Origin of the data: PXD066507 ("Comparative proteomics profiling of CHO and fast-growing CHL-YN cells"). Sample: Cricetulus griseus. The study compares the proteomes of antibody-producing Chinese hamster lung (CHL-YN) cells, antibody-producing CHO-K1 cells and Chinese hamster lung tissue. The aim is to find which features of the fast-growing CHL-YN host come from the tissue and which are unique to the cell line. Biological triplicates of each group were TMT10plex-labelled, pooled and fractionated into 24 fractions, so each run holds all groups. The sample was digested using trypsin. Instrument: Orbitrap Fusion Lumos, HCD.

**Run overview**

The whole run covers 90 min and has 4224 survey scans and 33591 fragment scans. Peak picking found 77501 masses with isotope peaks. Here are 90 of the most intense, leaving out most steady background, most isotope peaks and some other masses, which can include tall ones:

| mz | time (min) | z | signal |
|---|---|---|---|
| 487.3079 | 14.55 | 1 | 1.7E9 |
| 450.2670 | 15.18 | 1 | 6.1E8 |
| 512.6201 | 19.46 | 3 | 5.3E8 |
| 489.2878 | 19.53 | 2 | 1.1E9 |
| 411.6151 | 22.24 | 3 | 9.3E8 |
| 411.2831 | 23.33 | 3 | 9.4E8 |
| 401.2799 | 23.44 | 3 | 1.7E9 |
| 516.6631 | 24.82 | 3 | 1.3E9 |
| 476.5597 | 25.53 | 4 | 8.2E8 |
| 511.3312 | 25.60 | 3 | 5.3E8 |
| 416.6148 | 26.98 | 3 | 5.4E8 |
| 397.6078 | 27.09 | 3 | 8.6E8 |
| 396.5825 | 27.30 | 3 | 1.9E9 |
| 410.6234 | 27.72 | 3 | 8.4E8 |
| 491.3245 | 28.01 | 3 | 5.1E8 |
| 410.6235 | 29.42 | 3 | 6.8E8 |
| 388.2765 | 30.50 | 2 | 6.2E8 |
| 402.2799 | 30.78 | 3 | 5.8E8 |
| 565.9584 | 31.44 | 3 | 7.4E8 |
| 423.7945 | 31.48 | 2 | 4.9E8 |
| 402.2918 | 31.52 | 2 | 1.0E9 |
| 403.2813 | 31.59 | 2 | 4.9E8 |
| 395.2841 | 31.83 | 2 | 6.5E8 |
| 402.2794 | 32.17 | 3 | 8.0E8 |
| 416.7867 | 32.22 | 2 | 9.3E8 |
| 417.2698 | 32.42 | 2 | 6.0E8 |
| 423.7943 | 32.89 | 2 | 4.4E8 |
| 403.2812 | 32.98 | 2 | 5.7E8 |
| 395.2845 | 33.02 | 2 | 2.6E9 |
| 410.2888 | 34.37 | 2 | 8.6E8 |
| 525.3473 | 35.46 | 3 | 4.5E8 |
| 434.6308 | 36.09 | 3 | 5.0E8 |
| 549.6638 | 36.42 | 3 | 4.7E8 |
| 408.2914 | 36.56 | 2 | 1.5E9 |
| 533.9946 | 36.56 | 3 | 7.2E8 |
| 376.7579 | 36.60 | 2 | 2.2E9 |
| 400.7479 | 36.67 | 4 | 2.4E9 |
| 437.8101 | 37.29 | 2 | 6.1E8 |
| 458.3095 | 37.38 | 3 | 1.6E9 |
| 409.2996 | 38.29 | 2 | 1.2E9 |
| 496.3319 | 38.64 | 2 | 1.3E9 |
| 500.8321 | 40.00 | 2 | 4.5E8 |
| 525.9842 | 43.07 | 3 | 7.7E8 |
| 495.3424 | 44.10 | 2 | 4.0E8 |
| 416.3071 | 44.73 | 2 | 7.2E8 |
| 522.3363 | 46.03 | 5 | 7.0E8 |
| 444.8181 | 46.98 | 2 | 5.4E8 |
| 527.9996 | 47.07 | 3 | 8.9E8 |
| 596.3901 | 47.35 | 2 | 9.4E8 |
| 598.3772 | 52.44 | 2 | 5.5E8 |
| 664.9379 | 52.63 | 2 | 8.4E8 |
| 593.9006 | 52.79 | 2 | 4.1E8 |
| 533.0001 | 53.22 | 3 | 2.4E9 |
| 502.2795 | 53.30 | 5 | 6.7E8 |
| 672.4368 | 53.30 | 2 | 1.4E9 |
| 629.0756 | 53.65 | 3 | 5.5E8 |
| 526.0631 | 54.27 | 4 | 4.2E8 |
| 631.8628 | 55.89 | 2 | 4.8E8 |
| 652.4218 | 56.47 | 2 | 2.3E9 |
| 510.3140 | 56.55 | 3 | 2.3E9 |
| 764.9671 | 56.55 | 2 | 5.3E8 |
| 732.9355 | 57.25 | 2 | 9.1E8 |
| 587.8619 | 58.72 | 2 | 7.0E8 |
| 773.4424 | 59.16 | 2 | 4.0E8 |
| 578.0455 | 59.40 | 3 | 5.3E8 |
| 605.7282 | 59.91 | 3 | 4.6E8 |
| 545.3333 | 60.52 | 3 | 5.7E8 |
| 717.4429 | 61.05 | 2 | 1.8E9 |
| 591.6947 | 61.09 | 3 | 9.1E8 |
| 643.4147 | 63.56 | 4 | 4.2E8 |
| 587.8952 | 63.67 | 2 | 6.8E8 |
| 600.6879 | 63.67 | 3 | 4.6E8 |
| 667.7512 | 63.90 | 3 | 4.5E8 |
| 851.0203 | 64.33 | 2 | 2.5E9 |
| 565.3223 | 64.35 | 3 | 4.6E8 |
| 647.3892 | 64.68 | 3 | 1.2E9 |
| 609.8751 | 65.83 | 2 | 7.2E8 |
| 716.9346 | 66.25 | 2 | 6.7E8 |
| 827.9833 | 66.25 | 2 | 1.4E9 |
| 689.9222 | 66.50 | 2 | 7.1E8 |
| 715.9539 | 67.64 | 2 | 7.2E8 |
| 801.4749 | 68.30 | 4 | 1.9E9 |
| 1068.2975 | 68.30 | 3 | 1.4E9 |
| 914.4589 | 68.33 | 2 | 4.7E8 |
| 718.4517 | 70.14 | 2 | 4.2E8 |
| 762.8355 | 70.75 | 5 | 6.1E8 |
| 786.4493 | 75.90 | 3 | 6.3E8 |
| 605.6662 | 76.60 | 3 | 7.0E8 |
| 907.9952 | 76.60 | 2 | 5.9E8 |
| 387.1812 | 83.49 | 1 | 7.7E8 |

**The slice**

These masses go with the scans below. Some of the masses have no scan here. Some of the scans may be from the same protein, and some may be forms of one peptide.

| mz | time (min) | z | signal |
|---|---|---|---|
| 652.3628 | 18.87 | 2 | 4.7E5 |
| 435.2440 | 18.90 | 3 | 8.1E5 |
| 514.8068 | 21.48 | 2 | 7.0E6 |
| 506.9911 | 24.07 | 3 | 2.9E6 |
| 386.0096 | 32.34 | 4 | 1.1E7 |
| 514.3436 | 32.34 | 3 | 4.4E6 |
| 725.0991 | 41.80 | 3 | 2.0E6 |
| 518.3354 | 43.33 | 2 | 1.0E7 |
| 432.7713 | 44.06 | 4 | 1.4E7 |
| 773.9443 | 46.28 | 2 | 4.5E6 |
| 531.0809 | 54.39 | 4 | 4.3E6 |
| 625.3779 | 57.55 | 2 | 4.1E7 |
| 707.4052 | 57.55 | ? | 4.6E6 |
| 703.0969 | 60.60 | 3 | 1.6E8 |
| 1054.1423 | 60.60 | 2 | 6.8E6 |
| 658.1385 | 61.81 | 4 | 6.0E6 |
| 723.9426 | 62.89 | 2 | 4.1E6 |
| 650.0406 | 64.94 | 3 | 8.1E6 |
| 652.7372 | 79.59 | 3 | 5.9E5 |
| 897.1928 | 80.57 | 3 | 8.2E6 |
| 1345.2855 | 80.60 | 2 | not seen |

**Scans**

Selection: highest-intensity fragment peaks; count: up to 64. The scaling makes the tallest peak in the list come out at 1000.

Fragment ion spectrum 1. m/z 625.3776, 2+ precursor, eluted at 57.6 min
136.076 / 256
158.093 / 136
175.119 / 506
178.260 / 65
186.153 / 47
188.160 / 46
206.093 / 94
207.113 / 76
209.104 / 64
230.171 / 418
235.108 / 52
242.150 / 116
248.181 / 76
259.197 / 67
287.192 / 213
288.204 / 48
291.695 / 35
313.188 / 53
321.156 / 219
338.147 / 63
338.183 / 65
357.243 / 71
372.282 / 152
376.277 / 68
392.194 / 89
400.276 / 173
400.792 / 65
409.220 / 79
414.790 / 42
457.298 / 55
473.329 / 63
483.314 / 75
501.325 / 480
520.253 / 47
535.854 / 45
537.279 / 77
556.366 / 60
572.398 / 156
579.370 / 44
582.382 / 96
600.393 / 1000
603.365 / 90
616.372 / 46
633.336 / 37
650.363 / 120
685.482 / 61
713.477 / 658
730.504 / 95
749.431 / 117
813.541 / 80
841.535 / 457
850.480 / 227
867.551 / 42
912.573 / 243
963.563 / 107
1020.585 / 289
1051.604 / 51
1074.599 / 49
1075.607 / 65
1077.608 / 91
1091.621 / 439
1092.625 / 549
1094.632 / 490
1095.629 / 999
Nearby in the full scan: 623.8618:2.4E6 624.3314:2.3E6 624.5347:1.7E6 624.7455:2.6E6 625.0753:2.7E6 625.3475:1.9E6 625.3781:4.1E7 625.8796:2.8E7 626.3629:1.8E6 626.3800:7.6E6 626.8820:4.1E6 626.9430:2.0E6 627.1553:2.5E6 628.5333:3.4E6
Top candidate: [TMT6plex]-GLTVLQAYR
Est. probability: 99%
Protein: Farnesyl pyrophosphate synthase (Fdps, A0A9J7HAE3)
Annotated peaks: Imm-Y (136.076), y1-NH3 (158.093), y1 (175.119), internal AY-CO (207.113), tag ion (230.171), internal AY (235.108), internal LQ (242.150), a1 (259.197), b1 (287.192), internal LQA (313.188), y2-NH3 (321.156), y2 (338.183), a2 (372.282), y3-NH3 (392.194), b2 (400.276), y3 (409.220), a3 (473.329), b3-H2O (483.314), b3 (501.325), y4-NH3 (520.253), y4 (537.279), a4 (572.398), b4-H2O (582.382), b4 (600.393), parent-H2O++ (616.372), y5-NH3 (633.336), y5 (650.363), a5 (685.482), b5 (713.477), y6 (749.431), a6 (813.541), b6 (841.535), y7 (850.480), b7 (912.573), y8 (963.563)

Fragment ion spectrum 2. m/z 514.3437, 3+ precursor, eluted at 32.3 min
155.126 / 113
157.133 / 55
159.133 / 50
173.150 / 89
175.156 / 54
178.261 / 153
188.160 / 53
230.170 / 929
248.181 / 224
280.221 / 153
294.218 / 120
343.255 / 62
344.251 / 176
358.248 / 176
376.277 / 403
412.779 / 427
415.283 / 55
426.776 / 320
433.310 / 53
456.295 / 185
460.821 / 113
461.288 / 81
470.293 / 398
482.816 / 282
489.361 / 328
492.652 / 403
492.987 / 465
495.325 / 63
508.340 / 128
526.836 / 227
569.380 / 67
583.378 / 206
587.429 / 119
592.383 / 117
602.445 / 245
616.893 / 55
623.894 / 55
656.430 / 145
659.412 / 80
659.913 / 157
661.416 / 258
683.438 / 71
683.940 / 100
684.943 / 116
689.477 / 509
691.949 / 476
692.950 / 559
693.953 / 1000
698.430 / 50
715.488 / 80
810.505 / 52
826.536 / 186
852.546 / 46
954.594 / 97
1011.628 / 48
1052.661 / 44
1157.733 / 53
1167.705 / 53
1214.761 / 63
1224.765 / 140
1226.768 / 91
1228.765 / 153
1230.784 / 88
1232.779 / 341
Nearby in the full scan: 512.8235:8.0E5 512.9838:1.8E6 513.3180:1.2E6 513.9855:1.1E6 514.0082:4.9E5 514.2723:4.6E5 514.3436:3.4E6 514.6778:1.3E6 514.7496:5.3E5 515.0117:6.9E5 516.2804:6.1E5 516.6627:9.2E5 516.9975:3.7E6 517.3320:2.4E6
Top candidate: [TMT6plex]-K[TMT6plex]QHSLLK[TMT6plex]
Est. probability: 99%
Protein: 40S ribosomal protein S15 (Rps15, A0A8C2LFJ8)
Annotated peaks: tag ion (230.170), b1++ (294.218), b2++ (358.248), y1 (376.277), b3++ (426.776), b4-H2O++ (461.288), b4++ (470.293), y2 (489.361), parent-H2O+++ (508.340), b5++ (526.836), b6++ (583.378), b1 (587.429), y3 (602.445), y4 (689.477), b2 (715.488), y5 (826.536), b3 (852.546), y6 (954.594), b5 (1052.661)

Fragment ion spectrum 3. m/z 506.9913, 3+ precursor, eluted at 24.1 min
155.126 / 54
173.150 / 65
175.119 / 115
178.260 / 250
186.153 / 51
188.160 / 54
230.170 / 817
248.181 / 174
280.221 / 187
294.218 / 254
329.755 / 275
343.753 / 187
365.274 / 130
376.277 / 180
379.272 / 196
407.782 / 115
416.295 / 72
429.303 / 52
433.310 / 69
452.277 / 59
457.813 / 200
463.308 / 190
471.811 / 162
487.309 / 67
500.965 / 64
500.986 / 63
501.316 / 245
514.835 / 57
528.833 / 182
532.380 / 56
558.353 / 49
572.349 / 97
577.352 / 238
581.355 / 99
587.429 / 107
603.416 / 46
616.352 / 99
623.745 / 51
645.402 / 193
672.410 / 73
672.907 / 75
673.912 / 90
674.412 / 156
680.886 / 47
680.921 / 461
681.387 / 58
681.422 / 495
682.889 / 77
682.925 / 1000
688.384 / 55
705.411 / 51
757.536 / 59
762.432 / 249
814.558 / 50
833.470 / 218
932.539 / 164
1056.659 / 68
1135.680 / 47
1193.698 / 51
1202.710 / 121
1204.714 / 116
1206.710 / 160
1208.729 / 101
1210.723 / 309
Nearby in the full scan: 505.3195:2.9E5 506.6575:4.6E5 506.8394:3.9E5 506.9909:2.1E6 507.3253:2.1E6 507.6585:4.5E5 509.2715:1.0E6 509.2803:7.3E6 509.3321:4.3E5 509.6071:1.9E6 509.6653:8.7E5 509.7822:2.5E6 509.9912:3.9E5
Top candidate: [TMT6plex]-K[TMT6plex]VAGQNSK[TMT6plex]
Est. probability: 99%
Protein: Probable ATP-dependent RNA helicase DDX52 (Ddx52, A0A8C2QLX9)
Annotated peaks: tag ion (230.170), b1++ (294.218), b2++ (343.753), y1 (376.277), b3++ (379.272), b4++ (407.782), y2 (463.308), b5++ (471.811), parent-H2O+++ (500.986), parent-NH3+++ (501.316), b6++ (528.833), b7++ (572.349), y3 (577.352), b1 (587.429), y4-NH3 (688.384), y4 (705.411), b3 (757.536), y5 (762.432), b4 (814.558), y6 (833.470), y7 (932.539), b6 (1056.659)

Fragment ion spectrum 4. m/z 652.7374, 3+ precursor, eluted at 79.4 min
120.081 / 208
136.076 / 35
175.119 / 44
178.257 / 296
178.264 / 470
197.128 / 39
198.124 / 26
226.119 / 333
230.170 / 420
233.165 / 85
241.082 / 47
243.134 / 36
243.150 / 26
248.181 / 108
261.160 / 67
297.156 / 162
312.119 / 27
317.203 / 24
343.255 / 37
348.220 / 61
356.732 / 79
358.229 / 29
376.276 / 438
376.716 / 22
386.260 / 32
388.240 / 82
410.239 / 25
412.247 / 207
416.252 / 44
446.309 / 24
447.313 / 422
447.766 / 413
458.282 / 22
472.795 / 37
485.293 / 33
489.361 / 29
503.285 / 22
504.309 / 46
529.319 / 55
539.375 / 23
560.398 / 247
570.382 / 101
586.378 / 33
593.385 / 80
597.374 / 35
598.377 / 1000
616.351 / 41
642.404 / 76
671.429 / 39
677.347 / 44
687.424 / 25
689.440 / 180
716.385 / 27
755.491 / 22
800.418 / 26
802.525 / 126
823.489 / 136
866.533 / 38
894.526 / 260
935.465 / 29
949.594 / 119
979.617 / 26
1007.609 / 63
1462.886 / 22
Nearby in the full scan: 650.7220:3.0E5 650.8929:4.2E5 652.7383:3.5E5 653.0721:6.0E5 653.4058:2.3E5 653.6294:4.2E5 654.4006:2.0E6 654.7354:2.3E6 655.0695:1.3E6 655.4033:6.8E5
Top candidate: [TMT6plex]-SAPLPQAIFLELAK[TMT6plex]
Est. probability: 99%
Protein: Farnesyl pyrophosphate synthase (Fdps, A0A9J7HAE3)
Annotated peaks: Imm-F (120.081), internal PQ-CO (198.124), internal PQ (226.119), tag ion (230.170), internal IF-CO (233.165), internal LE (243.134), internal IF (261.160), internal PQA (297.156), b1 (317.203), y1 (376.276), b2 (388.240), internal LPQA (410.239), y2 (447.313), b3 (485.293), internal IFLE (503.285), y3 (560.398), a4 (570.382), b4 (598.377), y4-H2O (671.429), y4 (689.440), y5 (802.525), b6 (823.489), a7 (866.533), b7 (894.526), y6 (949.594), a8 (979.617), b8 (1007.609)

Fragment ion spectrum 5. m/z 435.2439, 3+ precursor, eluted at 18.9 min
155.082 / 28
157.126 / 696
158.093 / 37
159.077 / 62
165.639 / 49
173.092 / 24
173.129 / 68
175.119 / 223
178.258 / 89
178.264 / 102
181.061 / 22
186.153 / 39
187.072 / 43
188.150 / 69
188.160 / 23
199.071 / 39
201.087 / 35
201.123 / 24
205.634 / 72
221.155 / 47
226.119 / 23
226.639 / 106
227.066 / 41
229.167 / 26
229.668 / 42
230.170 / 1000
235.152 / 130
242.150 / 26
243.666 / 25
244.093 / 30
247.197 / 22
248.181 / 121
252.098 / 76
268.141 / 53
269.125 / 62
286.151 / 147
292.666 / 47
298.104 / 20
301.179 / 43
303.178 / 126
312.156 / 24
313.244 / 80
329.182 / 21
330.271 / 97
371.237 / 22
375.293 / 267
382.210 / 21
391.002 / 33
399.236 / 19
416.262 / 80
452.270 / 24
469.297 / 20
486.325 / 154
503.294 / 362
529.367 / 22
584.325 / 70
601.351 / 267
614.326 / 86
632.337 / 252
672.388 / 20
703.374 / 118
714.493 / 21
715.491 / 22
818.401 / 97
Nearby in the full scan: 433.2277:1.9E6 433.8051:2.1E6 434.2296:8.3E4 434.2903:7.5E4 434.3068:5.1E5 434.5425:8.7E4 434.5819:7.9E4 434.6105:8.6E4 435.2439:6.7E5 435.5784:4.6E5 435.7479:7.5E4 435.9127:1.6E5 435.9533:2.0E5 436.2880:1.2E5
Top candidate: K[TMT6plex]QDAESLQR
Est. probability: 85%
Other possibilities: [TMT6plex]-KQDAESLQR, probability 10%
Protein: Farnesyl pyrophosphate synthase (Fdps, A0A9J7HAE3)
Annotated peaks for the leading candidate: y1-NH3 (158.093), y1 (175.119), tag ion (230.170), b2-NH3++ (235.152), b2++ (243.666), y2-NH3 (286.151), b3-NH3++ (292.666), b3++ (301.179), y2 (303.178), internal SLQ (329.182), a1 (330.271), y3-NH3 (399.236), y3 (416.262), b2-NH3 (469.297), b2 (486.325), y4 (503.294), b3-NH3 (584.325), b3 (601.351), y5-H2O (614.326), y5 (632.337), b4 (672.388), y6 (703.374), y7 (818.401)

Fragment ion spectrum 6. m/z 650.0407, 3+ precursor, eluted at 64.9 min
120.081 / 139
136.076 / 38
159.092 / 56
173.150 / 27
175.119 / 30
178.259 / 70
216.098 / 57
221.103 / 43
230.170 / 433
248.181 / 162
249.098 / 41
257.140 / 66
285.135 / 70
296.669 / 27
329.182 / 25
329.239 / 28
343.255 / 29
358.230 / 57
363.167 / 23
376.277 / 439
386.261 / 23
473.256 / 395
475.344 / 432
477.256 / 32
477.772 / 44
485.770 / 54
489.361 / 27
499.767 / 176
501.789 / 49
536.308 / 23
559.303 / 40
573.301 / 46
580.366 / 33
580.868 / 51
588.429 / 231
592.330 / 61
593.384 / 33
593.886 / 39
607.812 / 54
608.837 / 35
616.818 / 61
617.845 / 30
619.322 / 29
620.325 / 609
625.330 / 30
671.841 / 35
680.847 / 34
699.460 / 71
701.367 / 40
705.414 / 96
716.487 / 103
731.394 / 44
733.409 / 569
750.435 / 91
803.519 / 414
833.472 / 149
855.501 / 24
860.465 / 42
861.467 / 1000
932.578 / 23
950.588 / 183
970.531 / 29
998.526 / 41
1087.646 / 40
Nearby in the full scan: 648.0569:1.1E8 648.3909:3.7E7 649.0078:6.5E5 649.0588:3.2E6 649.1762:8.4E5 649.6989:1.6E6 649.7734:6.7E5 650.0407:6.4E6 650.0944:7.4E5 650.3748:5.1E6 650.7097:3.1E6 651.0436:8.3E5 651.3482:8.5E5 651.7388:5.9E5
Top candidate: [TMT6plex]-QDFIQHFSQIVK[TMT6plex]
Est. probability: 99%
Protein: Farnesyl pyrophosphate synthase (Fdps, A0A9J7HAE3)
Annotated peaks: Imm-F (120.081), internal SQ (216.098), tag ion (230.170), internal HF-CO (257.140), internal HF (285.135), internal SQI (329.182), b1 (358.230), internal FSQ (363.167), y1 (376.277), b2 (473.256), y2 (475.344), b6++ (499.767), b7++ (573.301), y3 (588.429), a3 (592.330), b8-H2O++ (607.812), b8++ (616.818), b3 (620.325), b9-H2O++ (671.841), b9++ (680.847), y4-NH3 (699.460), a4 (705.414), y4 (716.487), b4 (733.409), y5 (803.519), a5 (833.472), b5 (861.467), y6-H2O (932.578), y6 (950.588), a6 (970.531), b6 (998.526), y7 (1087.646)

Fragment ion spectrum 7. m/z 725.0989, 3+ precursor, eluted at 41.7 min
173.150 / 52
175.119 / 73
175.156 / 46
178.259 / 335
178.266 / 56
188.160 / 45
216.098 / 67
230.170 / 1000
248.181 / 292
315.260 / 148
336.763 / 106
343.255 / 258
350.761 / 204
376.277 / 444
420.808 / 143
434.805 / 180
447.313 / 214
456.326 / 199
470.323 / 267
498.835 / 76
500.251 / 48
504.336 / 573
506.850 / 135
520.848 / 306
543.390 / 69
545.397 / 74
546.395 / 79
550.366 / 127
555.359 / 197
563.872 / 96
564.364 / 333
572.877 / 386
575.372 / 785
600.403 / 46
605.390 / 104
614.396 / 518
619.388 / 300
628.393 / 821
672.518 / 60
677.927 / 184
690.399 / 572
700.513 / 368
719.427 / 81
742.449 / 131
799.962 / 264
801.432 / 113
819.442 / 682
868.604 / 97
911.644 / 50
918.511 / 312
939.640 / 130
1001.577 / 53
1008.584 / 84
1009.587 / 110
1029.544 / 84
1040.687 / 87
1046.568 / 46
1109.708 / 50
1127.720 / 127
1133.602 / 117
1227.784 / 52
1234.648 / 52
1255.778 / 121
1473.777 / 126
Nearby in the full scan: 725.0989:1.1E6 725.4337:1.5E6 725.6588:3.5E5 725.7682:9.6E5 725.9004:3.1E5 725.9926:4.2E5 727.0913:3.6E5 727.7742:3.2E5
Top candidate: [TMT6plex]-IK[TMT6plex]PAATSQVEDAGAK[TMT6plex]
Est. probability: 99%
Protein: Zinc finger protein 512 (Znf512, A0A9J7GC14)
Annotated peaks: internal SQ (216.098), tag ion (230.170), a1 (315.260), b1 (343.255), b2++ (350.761), y1 (376.277), b4++ (434.805), y2 (447.313), b5++ (470.323), y3 (504.336), b6++ (520.848), b7-H2O++ (555.359), b7++ (564.364), y4 (575.372), b8-H2O++ (619.388), b8++ (628.393), a2 (672.518), b9++ (677.927), y5 (690.399), b2 (700.513), parent-NH3+++ (719.427), b10++ (742.449), b11++ (799.962), y6-H2O (801.432), y6 (819.442), b4 (868.604), a5 (911.644), y7 (918.511), b5 (939.640), y8-NH3 (1029.544), b6 (1040.687), y8 (1046.568), b7-H2O (1109.708), b7 (1127.720), y9 (1133.602), a8 (1227.784), y10 (1234.648), b8 (1255.778), y13 (1473.777)

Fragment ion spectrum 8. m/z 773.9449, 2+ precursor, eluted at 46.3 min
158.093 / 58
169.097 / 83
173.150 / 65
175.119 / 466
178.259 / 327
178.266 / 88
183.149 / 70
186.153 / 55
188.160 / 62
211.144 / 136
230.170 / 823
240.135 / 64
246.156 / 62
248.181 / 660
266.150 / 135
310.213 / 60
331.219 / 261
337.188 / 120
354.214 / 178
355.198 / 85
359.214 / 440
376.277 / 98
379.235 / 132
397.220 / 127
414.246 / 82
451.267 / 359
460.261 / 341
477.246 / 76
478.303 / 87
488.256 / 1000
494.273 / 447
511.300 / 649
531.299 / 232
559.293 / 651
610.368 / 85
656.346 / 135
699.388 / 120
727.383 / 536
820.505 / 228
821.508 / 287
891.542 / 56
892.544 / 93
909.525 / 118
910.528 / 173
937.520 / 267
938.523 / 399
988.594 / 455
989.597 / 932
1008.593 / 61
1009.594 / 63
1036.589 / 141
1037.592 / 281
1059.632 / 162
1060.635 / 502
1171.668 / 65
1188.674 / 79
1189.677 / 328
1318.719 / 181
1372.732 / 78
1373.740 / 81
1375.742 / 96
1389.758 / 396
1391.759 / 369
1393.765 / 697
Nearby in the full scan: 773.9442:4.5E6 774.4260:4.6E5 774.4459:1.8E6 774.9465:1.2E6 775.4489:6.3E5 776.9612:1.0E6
Top candidate: [TMT6plex]-EEAPAPLVPPAAR
Est. probability: 99%
Protein: Methylosome protein WDR77 (Wdr77, A0A9J7JBS8)
Annotated peaks: y1-NH3 (158.093), internal AP (169.097), y1 (175.119), internal PL-CO (183.149), internal PL (211.144), tag ion (230.170), internal APA (240.135), y2 (246.156), internal PAP (266.150), internal PLV (310.213), a1 (331.219), internal APAP (337.188), b1 (359.214), internal PAPL (379.235), y4-NH3 (397.220), y4 (414.246), a2 (460.261), internal PAPLV (478.303), b2 (488.256), y5-NH3 (494.273), y5 (511.300), a3 (531.299), b3 (559.293), y6 (610.368), b4 (656.346), a5 (699.388), b5 (727.383), y8 (820.505), y9 (891.542), a7 (909.525), b7 (937.520), y10 (988.594), a8 (1008.593), a8 isotope (1009.594), b8 (1036.589), y11 (1059.632), y12 (1188.674)

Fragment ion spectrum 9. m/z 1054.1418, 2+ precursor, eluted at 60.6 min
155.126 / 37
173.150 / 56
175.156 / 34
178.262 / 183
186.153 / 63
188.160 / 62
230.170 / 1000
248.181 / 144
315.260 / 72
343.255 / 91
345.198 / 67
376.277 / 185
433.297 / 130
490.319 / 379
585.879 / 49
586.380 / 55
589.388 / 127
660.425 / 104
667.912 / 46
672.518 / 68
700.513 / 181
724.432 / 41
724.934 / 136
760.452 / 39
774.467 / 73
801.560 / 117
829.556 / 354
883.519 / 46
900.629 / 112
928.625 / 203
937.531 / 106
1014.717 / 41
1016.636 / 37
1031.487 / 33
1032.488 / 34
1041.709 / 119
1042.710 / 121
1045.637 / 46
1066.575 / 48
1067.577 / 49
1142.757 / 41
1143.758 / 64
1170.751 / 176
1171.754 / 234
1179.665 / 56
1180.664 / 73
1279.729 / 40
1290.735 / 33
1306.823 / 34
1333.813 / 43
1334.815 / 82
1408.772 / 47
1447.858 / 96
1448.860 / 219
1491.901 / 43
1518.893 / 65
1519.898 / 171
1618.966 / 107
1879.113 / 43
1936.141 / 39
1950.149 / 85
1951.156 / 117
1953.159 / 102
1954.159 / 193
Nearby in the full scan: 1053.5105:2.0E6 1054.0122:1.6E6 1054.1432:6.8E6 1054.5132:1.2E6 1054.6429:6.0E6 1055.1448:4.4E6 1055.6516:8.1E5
Top candidate: [TMT6plex]-LK[TMT6plex]EVLEYNAVGGK[TMT6plex]
Est. probability: 99%
Protein: Farnesyl pyrophosphate synthase (Fdps, A0A9J7HAE3)
Annotated peaks: tag ion (230.170), a1 (315.260), b1 (343.255), y1 (376.277), y2 (433.297), y3 (490.319), b6++ (585.879), internal K[TMT6plex]EV (586.380), y4 (589.388), y5 (660.425), a2 (672.518), b2 (700.513), b8++ (724.432), y6 (774.467), a3 (801.560), b3 (829.556), a4 (900.629), b4 (928.625), y7 (937.531), b5 (1041.709), b5 isotope (1042.710), parent-NH3++ (1045.637), y8 (1066.575), y8 isotope (1067.577), a6 (1142.757), b6 (1170.751), b6 isotope (1171.754), y9 (1179.665), y9 isotope (1180.664), b7 (1333.813), b8 (1447.858), b9 (1518.893)

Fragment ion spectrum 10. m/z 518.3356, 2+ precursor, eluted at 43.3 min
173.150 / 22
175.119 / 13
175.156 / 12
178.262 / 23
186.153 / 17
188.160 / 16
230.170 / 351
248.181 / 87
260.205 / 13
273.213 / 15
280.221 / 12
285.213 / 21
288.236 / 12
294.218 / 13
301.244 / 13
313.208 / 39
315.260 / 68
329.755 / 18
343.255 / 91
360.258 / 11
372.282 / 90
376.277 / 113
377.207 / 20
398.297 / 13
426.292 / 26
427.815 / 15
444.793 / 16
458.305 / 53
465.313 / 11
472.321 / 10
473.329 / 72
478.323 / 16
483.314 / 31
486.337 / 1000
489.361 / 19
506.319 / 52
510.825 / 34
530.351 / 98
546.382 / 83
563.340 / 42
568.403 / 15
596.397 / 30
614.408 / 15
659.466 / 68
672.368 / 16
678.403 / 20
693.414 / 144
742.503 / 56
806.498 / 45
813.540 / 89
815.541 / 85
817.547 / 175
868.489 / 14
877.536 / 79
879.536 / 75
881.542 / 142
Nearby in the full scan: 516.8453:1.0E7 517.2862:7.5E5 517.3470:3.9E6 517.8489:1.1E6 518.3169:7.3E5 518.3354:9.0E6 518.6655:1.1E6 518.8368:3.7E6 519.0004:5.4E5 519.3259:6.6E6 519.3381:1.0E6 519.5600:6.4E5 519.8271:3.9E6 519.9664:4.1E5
Top candidate: [TMT6plex]-LRPPPAR
Est. probability: 70%
Other possibilities: other, probability 30%
Protein: Insulin-like growth factor-binding protein 2 (Igfbp2, A0A8C2MM64), if the peptide is right
Annotated peaks: y1 (175.119), tag ion (230.170), a1 (315.260), b1 (343.255), a3 (568.403), b3 (596.397), y6 (693.414)

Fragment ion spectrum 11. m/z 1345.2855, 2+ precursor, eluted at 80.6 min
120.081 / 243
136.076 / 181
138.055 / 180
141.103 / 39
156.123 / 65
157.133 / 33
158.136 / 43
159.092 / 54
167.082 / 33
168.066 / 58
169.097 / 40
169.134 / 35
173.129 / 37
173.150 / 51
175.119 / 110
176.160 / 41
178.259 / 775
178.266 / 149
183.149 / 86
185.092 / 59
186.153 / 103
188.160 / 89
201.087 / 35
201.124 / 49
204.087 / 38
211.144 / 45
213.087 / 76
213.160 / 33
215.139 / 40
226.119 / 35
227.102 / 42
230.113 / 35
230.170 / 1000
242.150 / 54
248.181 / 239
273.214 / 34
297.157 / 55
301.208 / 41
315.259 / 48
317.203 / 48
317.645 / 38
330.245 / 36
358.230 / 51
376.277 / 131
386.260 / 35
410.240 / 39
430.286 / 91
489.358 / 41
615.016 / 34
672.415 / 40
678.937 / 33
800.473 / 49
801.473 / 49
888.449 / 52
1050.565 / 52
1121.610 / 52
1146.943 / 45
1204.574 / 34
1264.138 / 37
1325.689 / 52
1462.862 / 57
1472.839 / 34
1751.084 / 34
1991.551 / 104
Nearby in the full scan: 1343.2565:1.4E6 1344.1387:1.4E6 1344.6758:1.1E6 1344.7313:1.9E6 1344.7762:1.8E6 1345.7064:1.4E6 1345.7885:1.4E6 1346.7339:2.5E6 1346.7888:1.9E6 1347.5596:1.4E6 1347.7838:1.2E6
Compared with scan 4, the neutral mass is about 733.37 Da heavier. Shared peaks include that scan's b1 and y1. Shifted by that mass: scan 4's b2 to 1121.610 (b8 here).
Top candidate: [TMT6plex]-SLIEQYSAPLPQAIFLELAK[TMT6plex]
Est. probability: 90%
Protein: Farnesyl pyrophosphate synthase (Fdps, A0A9J7HAE3)
Annotated peaks: Imm-F (120.081), Imm-Y (136.076), tag ion (230.170), b1 (317.203), y1 (376.277), b2 (430.286), b4 (672.415), b5 (800.473), b5 isotope (801.473), b7 (1050.565), b8 (1121.610)

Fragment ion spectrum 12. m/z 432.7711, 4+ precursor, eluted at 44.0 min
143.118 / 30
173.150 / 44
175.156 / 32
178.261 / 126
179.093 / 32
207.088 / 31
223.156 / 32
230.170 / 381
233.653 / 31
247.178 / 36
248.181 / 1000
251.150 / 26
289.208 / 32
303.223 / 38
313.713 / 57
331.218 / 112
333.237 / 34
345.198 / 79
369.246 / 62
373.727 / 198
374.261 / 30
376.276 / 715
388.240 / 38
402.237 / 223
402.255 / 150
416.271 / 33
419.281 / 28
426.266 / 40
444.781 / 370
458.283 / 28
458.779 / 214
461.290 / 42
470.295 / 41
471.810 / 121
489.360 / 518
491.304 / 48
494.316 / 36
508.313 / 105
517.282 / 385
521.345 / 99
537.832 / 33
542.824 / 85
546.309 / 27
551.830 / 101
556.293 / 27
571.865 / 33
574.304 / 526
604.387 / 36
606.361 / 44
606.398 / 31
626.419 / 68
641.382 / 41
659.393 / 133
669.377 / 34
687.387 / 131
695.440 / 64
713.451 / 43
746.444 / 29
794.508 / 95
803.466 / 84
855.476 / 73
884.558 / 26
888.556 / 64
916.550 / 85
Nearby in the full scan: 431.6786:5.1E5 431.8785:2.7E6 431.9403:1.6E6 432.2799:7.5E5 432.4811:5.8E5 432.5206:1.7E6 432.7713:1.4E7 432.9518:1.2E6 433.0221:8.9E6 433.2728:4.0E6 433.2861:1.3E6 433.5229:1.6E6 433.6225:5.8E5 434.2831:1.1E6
Top candidate: no reliable match

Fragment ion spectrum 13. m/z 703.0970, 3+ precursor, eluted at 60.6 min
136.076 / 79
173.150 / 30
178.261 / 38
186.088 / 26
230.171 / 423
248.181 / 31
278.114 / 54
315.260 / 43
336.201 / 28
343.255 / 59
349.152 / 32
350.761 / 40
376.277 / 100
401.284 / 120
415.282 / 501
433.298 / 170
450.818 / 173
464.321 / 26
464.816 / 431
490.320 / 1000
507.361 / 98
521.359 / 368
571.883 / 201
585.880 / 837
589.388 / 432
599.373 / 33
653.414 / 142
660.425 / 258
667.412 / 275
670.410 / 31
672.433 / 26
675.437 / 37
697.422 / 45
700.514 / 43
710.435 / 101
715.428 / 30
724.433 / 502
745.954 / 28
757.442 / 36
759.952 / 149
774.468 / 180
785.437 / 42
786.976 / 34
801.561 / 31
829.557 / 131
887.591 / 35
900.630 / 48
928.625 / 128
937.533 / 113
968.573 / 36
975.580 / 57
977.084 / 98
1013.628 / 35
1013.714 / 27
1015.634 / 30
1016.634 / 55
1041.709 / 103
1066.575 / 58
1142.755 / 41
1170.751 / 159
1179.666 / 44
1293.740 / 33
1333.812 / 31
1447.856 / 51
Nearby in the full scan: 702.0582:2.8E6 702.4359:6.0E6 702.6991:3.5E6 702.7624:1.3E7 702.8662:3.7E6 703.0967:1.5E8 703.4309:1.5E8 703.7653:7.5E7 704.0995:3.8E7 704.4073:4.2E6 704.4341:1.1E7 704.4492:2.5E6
Same neutral mass as scan 9, in a different charge state and at about the same time. Recurring here: scan 9's y2, y3, y4, y5, y6, y7, y8 and y9.
Top candidate: [TMT6plex]-LK[TMT6plex]EVLEYNAVGGK[TMT6plex]
Est. probability: 99%
Protein: Farnesyl pyrophosphate synthase (Fdps, A0A9J7HAE3)
Annotated peaks: Imm-Y (136.076), internal NA (186.088), tag ion (230.171), internal YN (278.114), a1 (315.260), b1 (343.255), internal YNA (349.152), b2++ (350.761), y1 (376.277), b3++ (415.282), y2 (433.298), b4++ (464.816), y3 (490.320), b5++ (521.359), b6++ (585.880), y4 (589.388), y5 (660.425), b7++ (667.412), parent-NH3+++ (697.422), b2 (700.514), b8-H2O++ (715.428), b8++ (724.433), y6-NH3 (757.442), b9++ (759.952), y6 (774.468), a3 (801.561), b3 (829.557), a4 (900.630), b4 (928.625), y7 (937.533), a5 (1013.714), b5 (1041.709), y8 (1066.575), a6 (1142.755), b6 (1170.751), y9 (1179.666), b7 (1333.812), b8 (1447.856)

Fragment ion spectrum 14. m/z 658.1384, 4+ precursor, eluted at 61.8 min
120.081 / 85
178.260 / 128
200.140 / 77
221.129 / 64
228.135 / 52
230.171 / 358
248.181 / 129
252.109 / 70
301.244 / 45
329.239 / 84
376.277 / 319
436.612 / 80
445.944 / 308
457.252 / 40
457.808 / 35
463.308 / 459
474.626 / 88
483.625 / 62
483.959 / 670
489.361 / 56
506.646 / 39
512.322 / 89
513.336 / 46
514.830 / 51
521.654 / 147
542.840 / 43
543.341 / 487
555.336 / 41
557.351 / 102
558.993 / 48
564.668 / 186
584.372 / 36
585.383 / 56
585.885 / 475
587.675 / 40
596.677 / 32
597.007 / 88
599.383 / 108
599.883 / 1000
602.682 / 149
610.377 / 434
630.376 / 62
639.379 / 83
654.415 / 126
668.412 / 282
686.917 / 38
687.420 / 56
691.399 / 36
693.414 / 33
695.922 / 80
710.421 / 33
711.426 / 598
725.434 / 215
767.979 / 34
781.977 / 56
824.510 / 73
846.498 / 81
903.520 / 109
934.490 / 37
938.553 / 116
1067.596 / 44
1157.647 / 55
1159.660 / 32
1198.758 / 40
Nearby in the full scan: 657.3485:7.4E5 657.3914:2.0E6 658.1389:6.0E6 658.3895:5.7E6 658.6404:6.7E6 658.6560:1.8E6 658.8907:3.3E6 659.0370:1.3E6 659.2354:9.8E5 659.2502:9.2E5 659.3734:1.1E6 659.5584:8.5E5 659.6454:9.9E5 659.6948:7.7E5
Top candidate: [TMT6plex]-VIDK[TMT6plex]NGIHNLENITFSK[TMT6plex]
Est. probability: 99%
Protein: Proteasome subunit beta (Psmb2, G3H9V0)
Annotated peaks: Imm-F (120.081), internal NL-CO (200.140), internal NL (228.135), tag ion (230.171), internal HN (252.109), a1 (301.244), b1 (329.239), y1 (376.277), b8+++ (445.944), b4++ (457.808), y2 (463.308), b9+++ (483.959), b5++ (514.830), b10+++ (521.654), b6++ (543.341), b3 (557.351), b11+++ (564.668), b7++ (599.883), b12+++ (602.682), y3 (610.377), b8++ (668.412), y4-H2O (693.414), y4 (711.426), b9++ (725.434), b10++ (781.977), y5 (824.510), b11++ (846.498), b12++ (903.520), y6 (938.553), y7 (1067.596), b7 (1198.758)

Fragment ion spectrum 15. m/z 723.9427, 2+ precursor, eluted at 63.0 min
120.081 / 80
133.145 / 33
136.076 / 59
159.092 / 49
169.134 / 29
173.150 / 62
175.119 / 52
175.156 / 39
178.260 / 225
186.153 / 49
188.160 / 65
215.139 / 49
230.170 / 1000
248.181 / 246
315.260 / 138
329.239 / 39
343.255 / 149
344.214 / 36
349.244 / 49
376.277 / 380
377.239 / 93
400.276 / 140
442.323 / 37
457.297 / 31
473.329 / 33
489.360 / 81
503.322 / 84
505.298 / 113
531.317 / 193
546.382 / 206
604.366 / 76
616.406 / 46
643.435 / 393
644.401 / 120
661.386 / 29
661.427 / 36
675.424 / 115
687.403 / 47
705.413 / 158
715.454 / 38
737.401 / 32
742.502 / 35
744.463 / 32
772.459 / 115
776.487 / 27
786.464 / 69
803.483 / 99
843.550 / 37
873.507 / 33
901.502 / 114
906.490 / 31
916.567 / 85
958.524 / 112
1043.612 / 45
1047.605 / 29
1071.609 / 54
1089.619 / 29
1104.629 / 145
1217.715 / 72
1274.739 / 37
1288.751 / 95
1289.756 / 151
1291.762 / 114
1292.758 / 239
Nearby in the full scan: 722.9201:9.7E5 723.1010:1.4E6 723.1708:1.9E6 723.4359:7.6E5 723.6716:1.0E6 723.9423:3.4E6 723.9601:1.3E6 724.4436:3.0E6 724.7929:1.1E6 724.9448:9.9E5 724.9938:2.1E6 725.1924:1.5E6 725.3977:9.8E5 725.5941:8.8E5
Top candidate: [TMT6plex]-LGMLQEGLK[TMT6plex]
Est. probability: 99%
Protein: Nucleolar MIF4G domain-containing protein 1 (A0A8C2MMT3)
Annotated peaks: tag ion (230.170), a1 (315.260), b1 (343.255), y1 (376.277), b2 (400.276), y2 (489.360), a3 (503.322), b3 (531.317), y3 (546.382), a4 (616.406), b4 (644.401), y4 (675.424), a5 (744.463), b5 (772.459), y5-NH3 (786.464), y5 (803.483), a6 (873.507), b6 (901.502), y6 (916.567), b7 (958.524), a8 (1043.612), y7 (1047.605), b8 (1071.609), y8 (1104.629)
Likely interfering peptide: [TMT6plex]-FQVTVPGIK[TMT6plex]/2 at m/z 723.96, with b2 (505.298), b3 (604.366), y4 (643.435), b4 (705.413), y5 (742.502), y6 (843.550)

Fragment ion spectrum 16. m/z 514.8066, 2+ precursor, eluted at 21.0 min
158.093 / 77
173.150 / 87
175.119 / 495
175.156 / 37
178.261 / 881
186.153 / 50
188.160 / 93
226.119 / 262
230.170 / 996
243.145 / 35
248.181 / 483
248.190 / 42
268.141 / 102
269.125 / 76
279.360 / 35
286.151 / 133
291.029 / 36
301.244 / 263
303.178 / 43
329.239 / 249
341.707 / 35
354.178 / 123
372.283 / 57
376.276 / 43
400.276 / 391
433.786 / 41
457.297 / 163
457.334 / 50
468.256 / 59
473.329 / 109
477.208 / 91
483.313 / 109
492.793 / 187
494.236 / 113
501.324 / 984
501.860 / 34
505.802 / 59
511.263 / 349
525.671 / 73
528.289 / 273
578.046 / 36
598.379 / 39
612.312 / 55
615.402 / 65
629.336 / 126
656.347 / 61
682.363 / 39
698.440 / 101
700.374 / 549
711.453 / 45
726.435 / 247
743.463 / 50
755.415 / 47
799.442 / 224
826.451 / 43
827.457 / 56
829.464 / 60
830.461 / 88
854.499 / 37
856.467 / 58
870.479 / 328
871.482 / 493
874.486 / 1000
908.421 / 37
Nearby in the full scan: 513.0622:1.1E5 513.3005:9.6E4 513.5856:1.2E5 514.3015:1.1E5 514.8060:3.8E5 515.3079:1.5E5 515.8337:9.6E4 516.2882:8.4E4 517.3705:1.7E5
Top candidate: [TMT6plex]-VATPQQR
Est. probability: 99%
Protein: Farnesyl pyrophosphate synthase (Fdps, A0A9J7HAE3)
Annotated peaks: y1-NH3 (158.093), y1 (175.119), internal PQ (226.119), tag ion (230.170), y2-NH3 (286.151), a1 (301.244), y2 (303.178), b1 (329.239), internal PQQ (354.178), a2 (372.283), b2 (400.276), a3 (473.329), b3-H2O (483.313), b3 (501.324), parent-H2O++ (505.802), y4-NH3 (511.263), y4 (528.289), b4 (598.379), y5-NH3 (612.312), y5 (629.336), y6-H2O (682.363), a5 (698.440), y6 (700.374), b5 (726.435), b6 (854.499)

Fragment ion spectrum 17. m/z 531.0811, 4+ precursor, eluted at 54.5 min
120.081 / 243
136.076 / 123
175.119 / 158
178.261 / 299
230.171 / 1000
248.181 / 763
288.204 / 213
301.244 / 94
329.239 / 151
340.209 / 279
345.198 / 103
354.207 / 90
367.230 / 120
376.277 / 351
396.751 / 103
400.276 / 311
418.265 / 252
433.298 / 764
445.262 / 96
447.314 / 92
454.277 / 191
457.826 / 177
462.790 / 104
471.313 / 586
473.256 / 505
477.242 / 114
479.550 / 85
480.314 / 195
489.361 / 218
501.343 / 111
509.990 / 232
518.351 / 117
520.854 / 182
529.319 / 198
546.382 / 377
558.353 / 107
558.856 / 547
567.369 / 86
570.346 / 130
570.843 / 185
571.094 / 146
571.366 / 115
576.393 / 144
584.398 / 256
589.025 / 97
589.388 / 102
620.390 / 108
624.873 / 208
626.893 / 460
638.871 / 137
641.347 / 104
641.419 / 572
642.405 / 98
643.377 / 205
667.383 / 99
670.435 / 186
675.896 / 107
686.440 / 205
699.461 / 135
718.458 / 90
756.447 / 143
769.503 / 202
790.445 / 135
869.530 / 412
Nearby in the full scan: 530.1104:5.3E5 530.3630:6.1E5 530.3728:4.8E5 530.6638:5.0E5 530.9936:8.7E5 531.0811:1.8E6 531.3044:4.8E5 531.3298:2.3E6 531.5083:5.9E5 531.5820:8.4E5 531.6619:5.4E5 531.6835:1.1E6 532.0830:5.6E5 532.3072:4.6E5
Top candidate: [TMT6plex]-VAALGLDPDK[TMT6plex]HLGK[TMT6plex]
Est. probability: 99%
Protein: Diphthine--ammonia ligase (Dph6, G3H5P7)
Annotated peaks: tag ion (230.171), a1 (301.244), b1 (329.239), y1 (376.277), b2 (400.276), y7+++ (418.265), y2 (433.298), b3 (471.313), y5++ (520.854), y3 (546.382), internal PDK[TMT6plex] (570.346), b4 (584.398), y7++ (626.893), b5 (641.419), y8-NH3++ (675.896), b7 (869.530)

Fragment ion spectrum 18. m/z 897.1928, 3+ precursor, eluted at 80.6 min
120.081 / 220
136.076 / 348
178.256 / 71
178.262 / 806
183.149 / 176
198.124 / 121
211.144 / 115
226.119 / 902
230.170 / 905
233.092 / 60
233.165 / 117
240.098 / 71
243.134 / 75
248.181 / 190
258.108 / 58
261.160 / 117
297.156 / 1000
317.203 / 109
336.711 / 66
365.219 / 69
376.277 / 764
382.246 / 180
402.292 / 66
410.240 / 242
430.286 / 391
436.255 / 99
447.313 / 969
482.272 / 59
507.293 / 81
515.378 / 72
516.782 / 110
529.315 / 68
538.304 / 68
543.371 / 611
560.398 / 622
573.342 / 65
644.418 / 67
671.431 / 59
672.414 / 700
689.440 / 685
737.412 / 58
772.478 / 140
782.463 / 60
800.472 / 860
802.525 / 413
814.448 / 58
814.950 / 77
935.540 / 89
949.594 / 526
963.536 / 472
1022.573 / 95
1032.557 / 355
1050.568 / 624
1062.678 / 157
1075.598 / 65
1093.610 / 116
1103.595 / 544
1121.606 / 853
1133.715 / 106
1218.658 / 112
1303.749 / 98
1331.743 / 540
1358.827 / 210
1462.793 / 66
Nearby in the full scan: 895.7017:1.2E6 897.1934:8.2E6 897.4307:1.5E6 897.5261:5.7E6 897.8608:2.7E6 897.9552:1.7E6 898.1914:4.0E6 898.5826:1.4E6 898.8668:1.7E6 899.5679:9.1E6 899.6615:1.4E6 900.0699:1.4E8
The same neutral mass as scan 11, at another charge and at about the same time. Shared peaks include scan 11's b1, b2, b4, b5, b7, b8 and y1.
Top candidate: [TMT6plex]-SLIEQYSAPLPQAIFLELAK[TMT6plex]
Est. probability: 99%
Protein: Farnesyl pyrophosphate synthase (Fdps, A0A9J7HAE3)
Annotated peaks: Imm-F (120.081), Imm-Y (136.076), internal PL-CO (183.149), internal PQ-CO (198.124), internal PL (211.144), internal PQ (226.119), tag ion (230.170), internal IF-CO (233.165), internal EQ-H2O (240.098), internal IE (243.134), internal EQ (258.108), internal IF (261.160), internal PQA (297.156), b1 (317.203), y4-NH3++ (336.711), y1 (376.277), a2 (402.292), internal LPQA (410.240), b2 (430.286), internal PLPQ (436.255), y2 (447.313), internal PLPQA (507.293), a3 (515.378), b3 (543.371), y3 (560.398), a4 (644.418), y4-H2O (671.431), b4 (672.414), y4 (689.440), a5 (772.478), b5-H2O (782.463), b5 (800.472), y5 (802.525), a6 (935.540), y6 (949.594), b6 (963.536), a7 (1022.573), b7-H2O (1032.557), b7 (1050.568), y7 (1062.678), a8 (1093.610), b8-H2O (1103.595), b8 (1121.606), y8 (1133.715), b9 (1218.658), a10 (1303.749), b10 (1331.743), y10 (1358.827)

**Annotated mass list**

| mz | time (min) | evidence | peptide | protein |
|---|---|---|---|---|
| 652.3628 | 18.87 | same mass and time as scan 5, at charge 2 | K[TMT6plex]QDAESLQR (site uncertain) | Fdps |
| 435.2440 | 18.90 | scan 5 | K[TMT6plex]QDAESLQR (site uncertain) | Fdps |
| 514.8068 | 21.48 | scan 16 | [TMT6plex]-VATPQQR | Fdps |
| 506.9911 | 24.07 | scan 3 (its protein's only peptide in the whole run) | [TMT6plex]-K[TMT6plex]VAGQNSK[TMT6plex] | Ddx52 (rests on one peptide) |
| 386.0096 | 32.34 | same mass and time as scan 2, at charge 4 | [TMT6plex]-K[TMT6plex]QHSLLK[TMT6plex] | Rps15 |
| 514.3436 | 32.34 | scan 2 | [TMT6plex]-K[TMT6plex]QHSLLK[TMT6plex] | Rps15 |
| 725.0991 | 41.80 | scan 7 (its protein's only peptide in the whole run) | [TMT6plex]-IK[TMT6plex]PAATSQVEDAGAK[TMT6plex] | Znf512 (rests on one peptide) |
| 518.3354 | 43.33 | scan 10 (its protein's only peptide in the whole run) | [TMT6plex]-LRPPPAR (uncertain) | Igfbp2, if the peptide is right (rests on one peptide) |
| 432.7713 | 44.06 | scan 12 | no label | - |
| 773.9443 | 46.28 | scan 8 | [TMT6plex]-EEAPAPLVPPAAR | Wdr77 |
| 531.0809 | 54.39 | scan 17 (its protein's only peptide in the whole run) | [TMT6plex]-VAALGLDPDK[TMT6plex]HLGK[TMT6plex] | Dph6 (rests on one peptide) |
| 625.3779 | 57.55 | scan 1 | [TMT6plex]-GLTVLQAYR | Fdps |
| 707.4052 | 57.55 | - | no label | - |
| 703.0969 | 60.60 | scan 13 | [TMT6plex]-LK[TMT6plex]EVLEYNAVGGK[TMT6plex] | Fdps |
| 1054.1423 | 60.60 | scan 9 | [TMT6plex]-LK[TMT6plex]EVLEYNAVGGK[TMT6plex] | Fdps |
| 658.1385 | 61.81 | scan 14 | [TMT6plex]-VIDK[TMT6plex]NGIHNLENITFSK[TMT6plex] | Psmb2 |
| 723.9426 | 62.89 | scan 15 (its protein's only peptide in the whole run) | [TMT6plex]-LGMLQEGLK[TMT6plex] | Nucleolar MIF4G domain-containing protein 1 (A0A8C2MMT3) (rests on one peptide) |
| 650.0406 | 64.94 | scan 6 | [TMT6plex]-QDFIQHFSQIVK[TMT6plex] | Fdps |
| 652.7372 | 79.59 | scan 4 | [TMT6plex]-SAPLPQAIFLELAK[TMT6plex] | Fdps |
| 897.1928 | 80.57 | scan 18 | [TMT6plex]-SLIEQYSAPLPQAIFLELAK[TMT6plex] | Fdps |
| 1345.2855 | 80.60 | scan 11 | [TMT6plex]-SLIEQYSAPLPQAIFLELAK[TMT6plex] | Fdps |

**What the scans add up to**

- Scans 1, 4, 5, 6, 9, 11, 13, 16 and 18: 7 peptides of Farnesyl pyrophosphate synthase (Fdps, A0A9J7HAE3). These scans cover residues 82-93, 112-124, 128-136, 143-151, 344-350 and 394-413 of its 420 residues.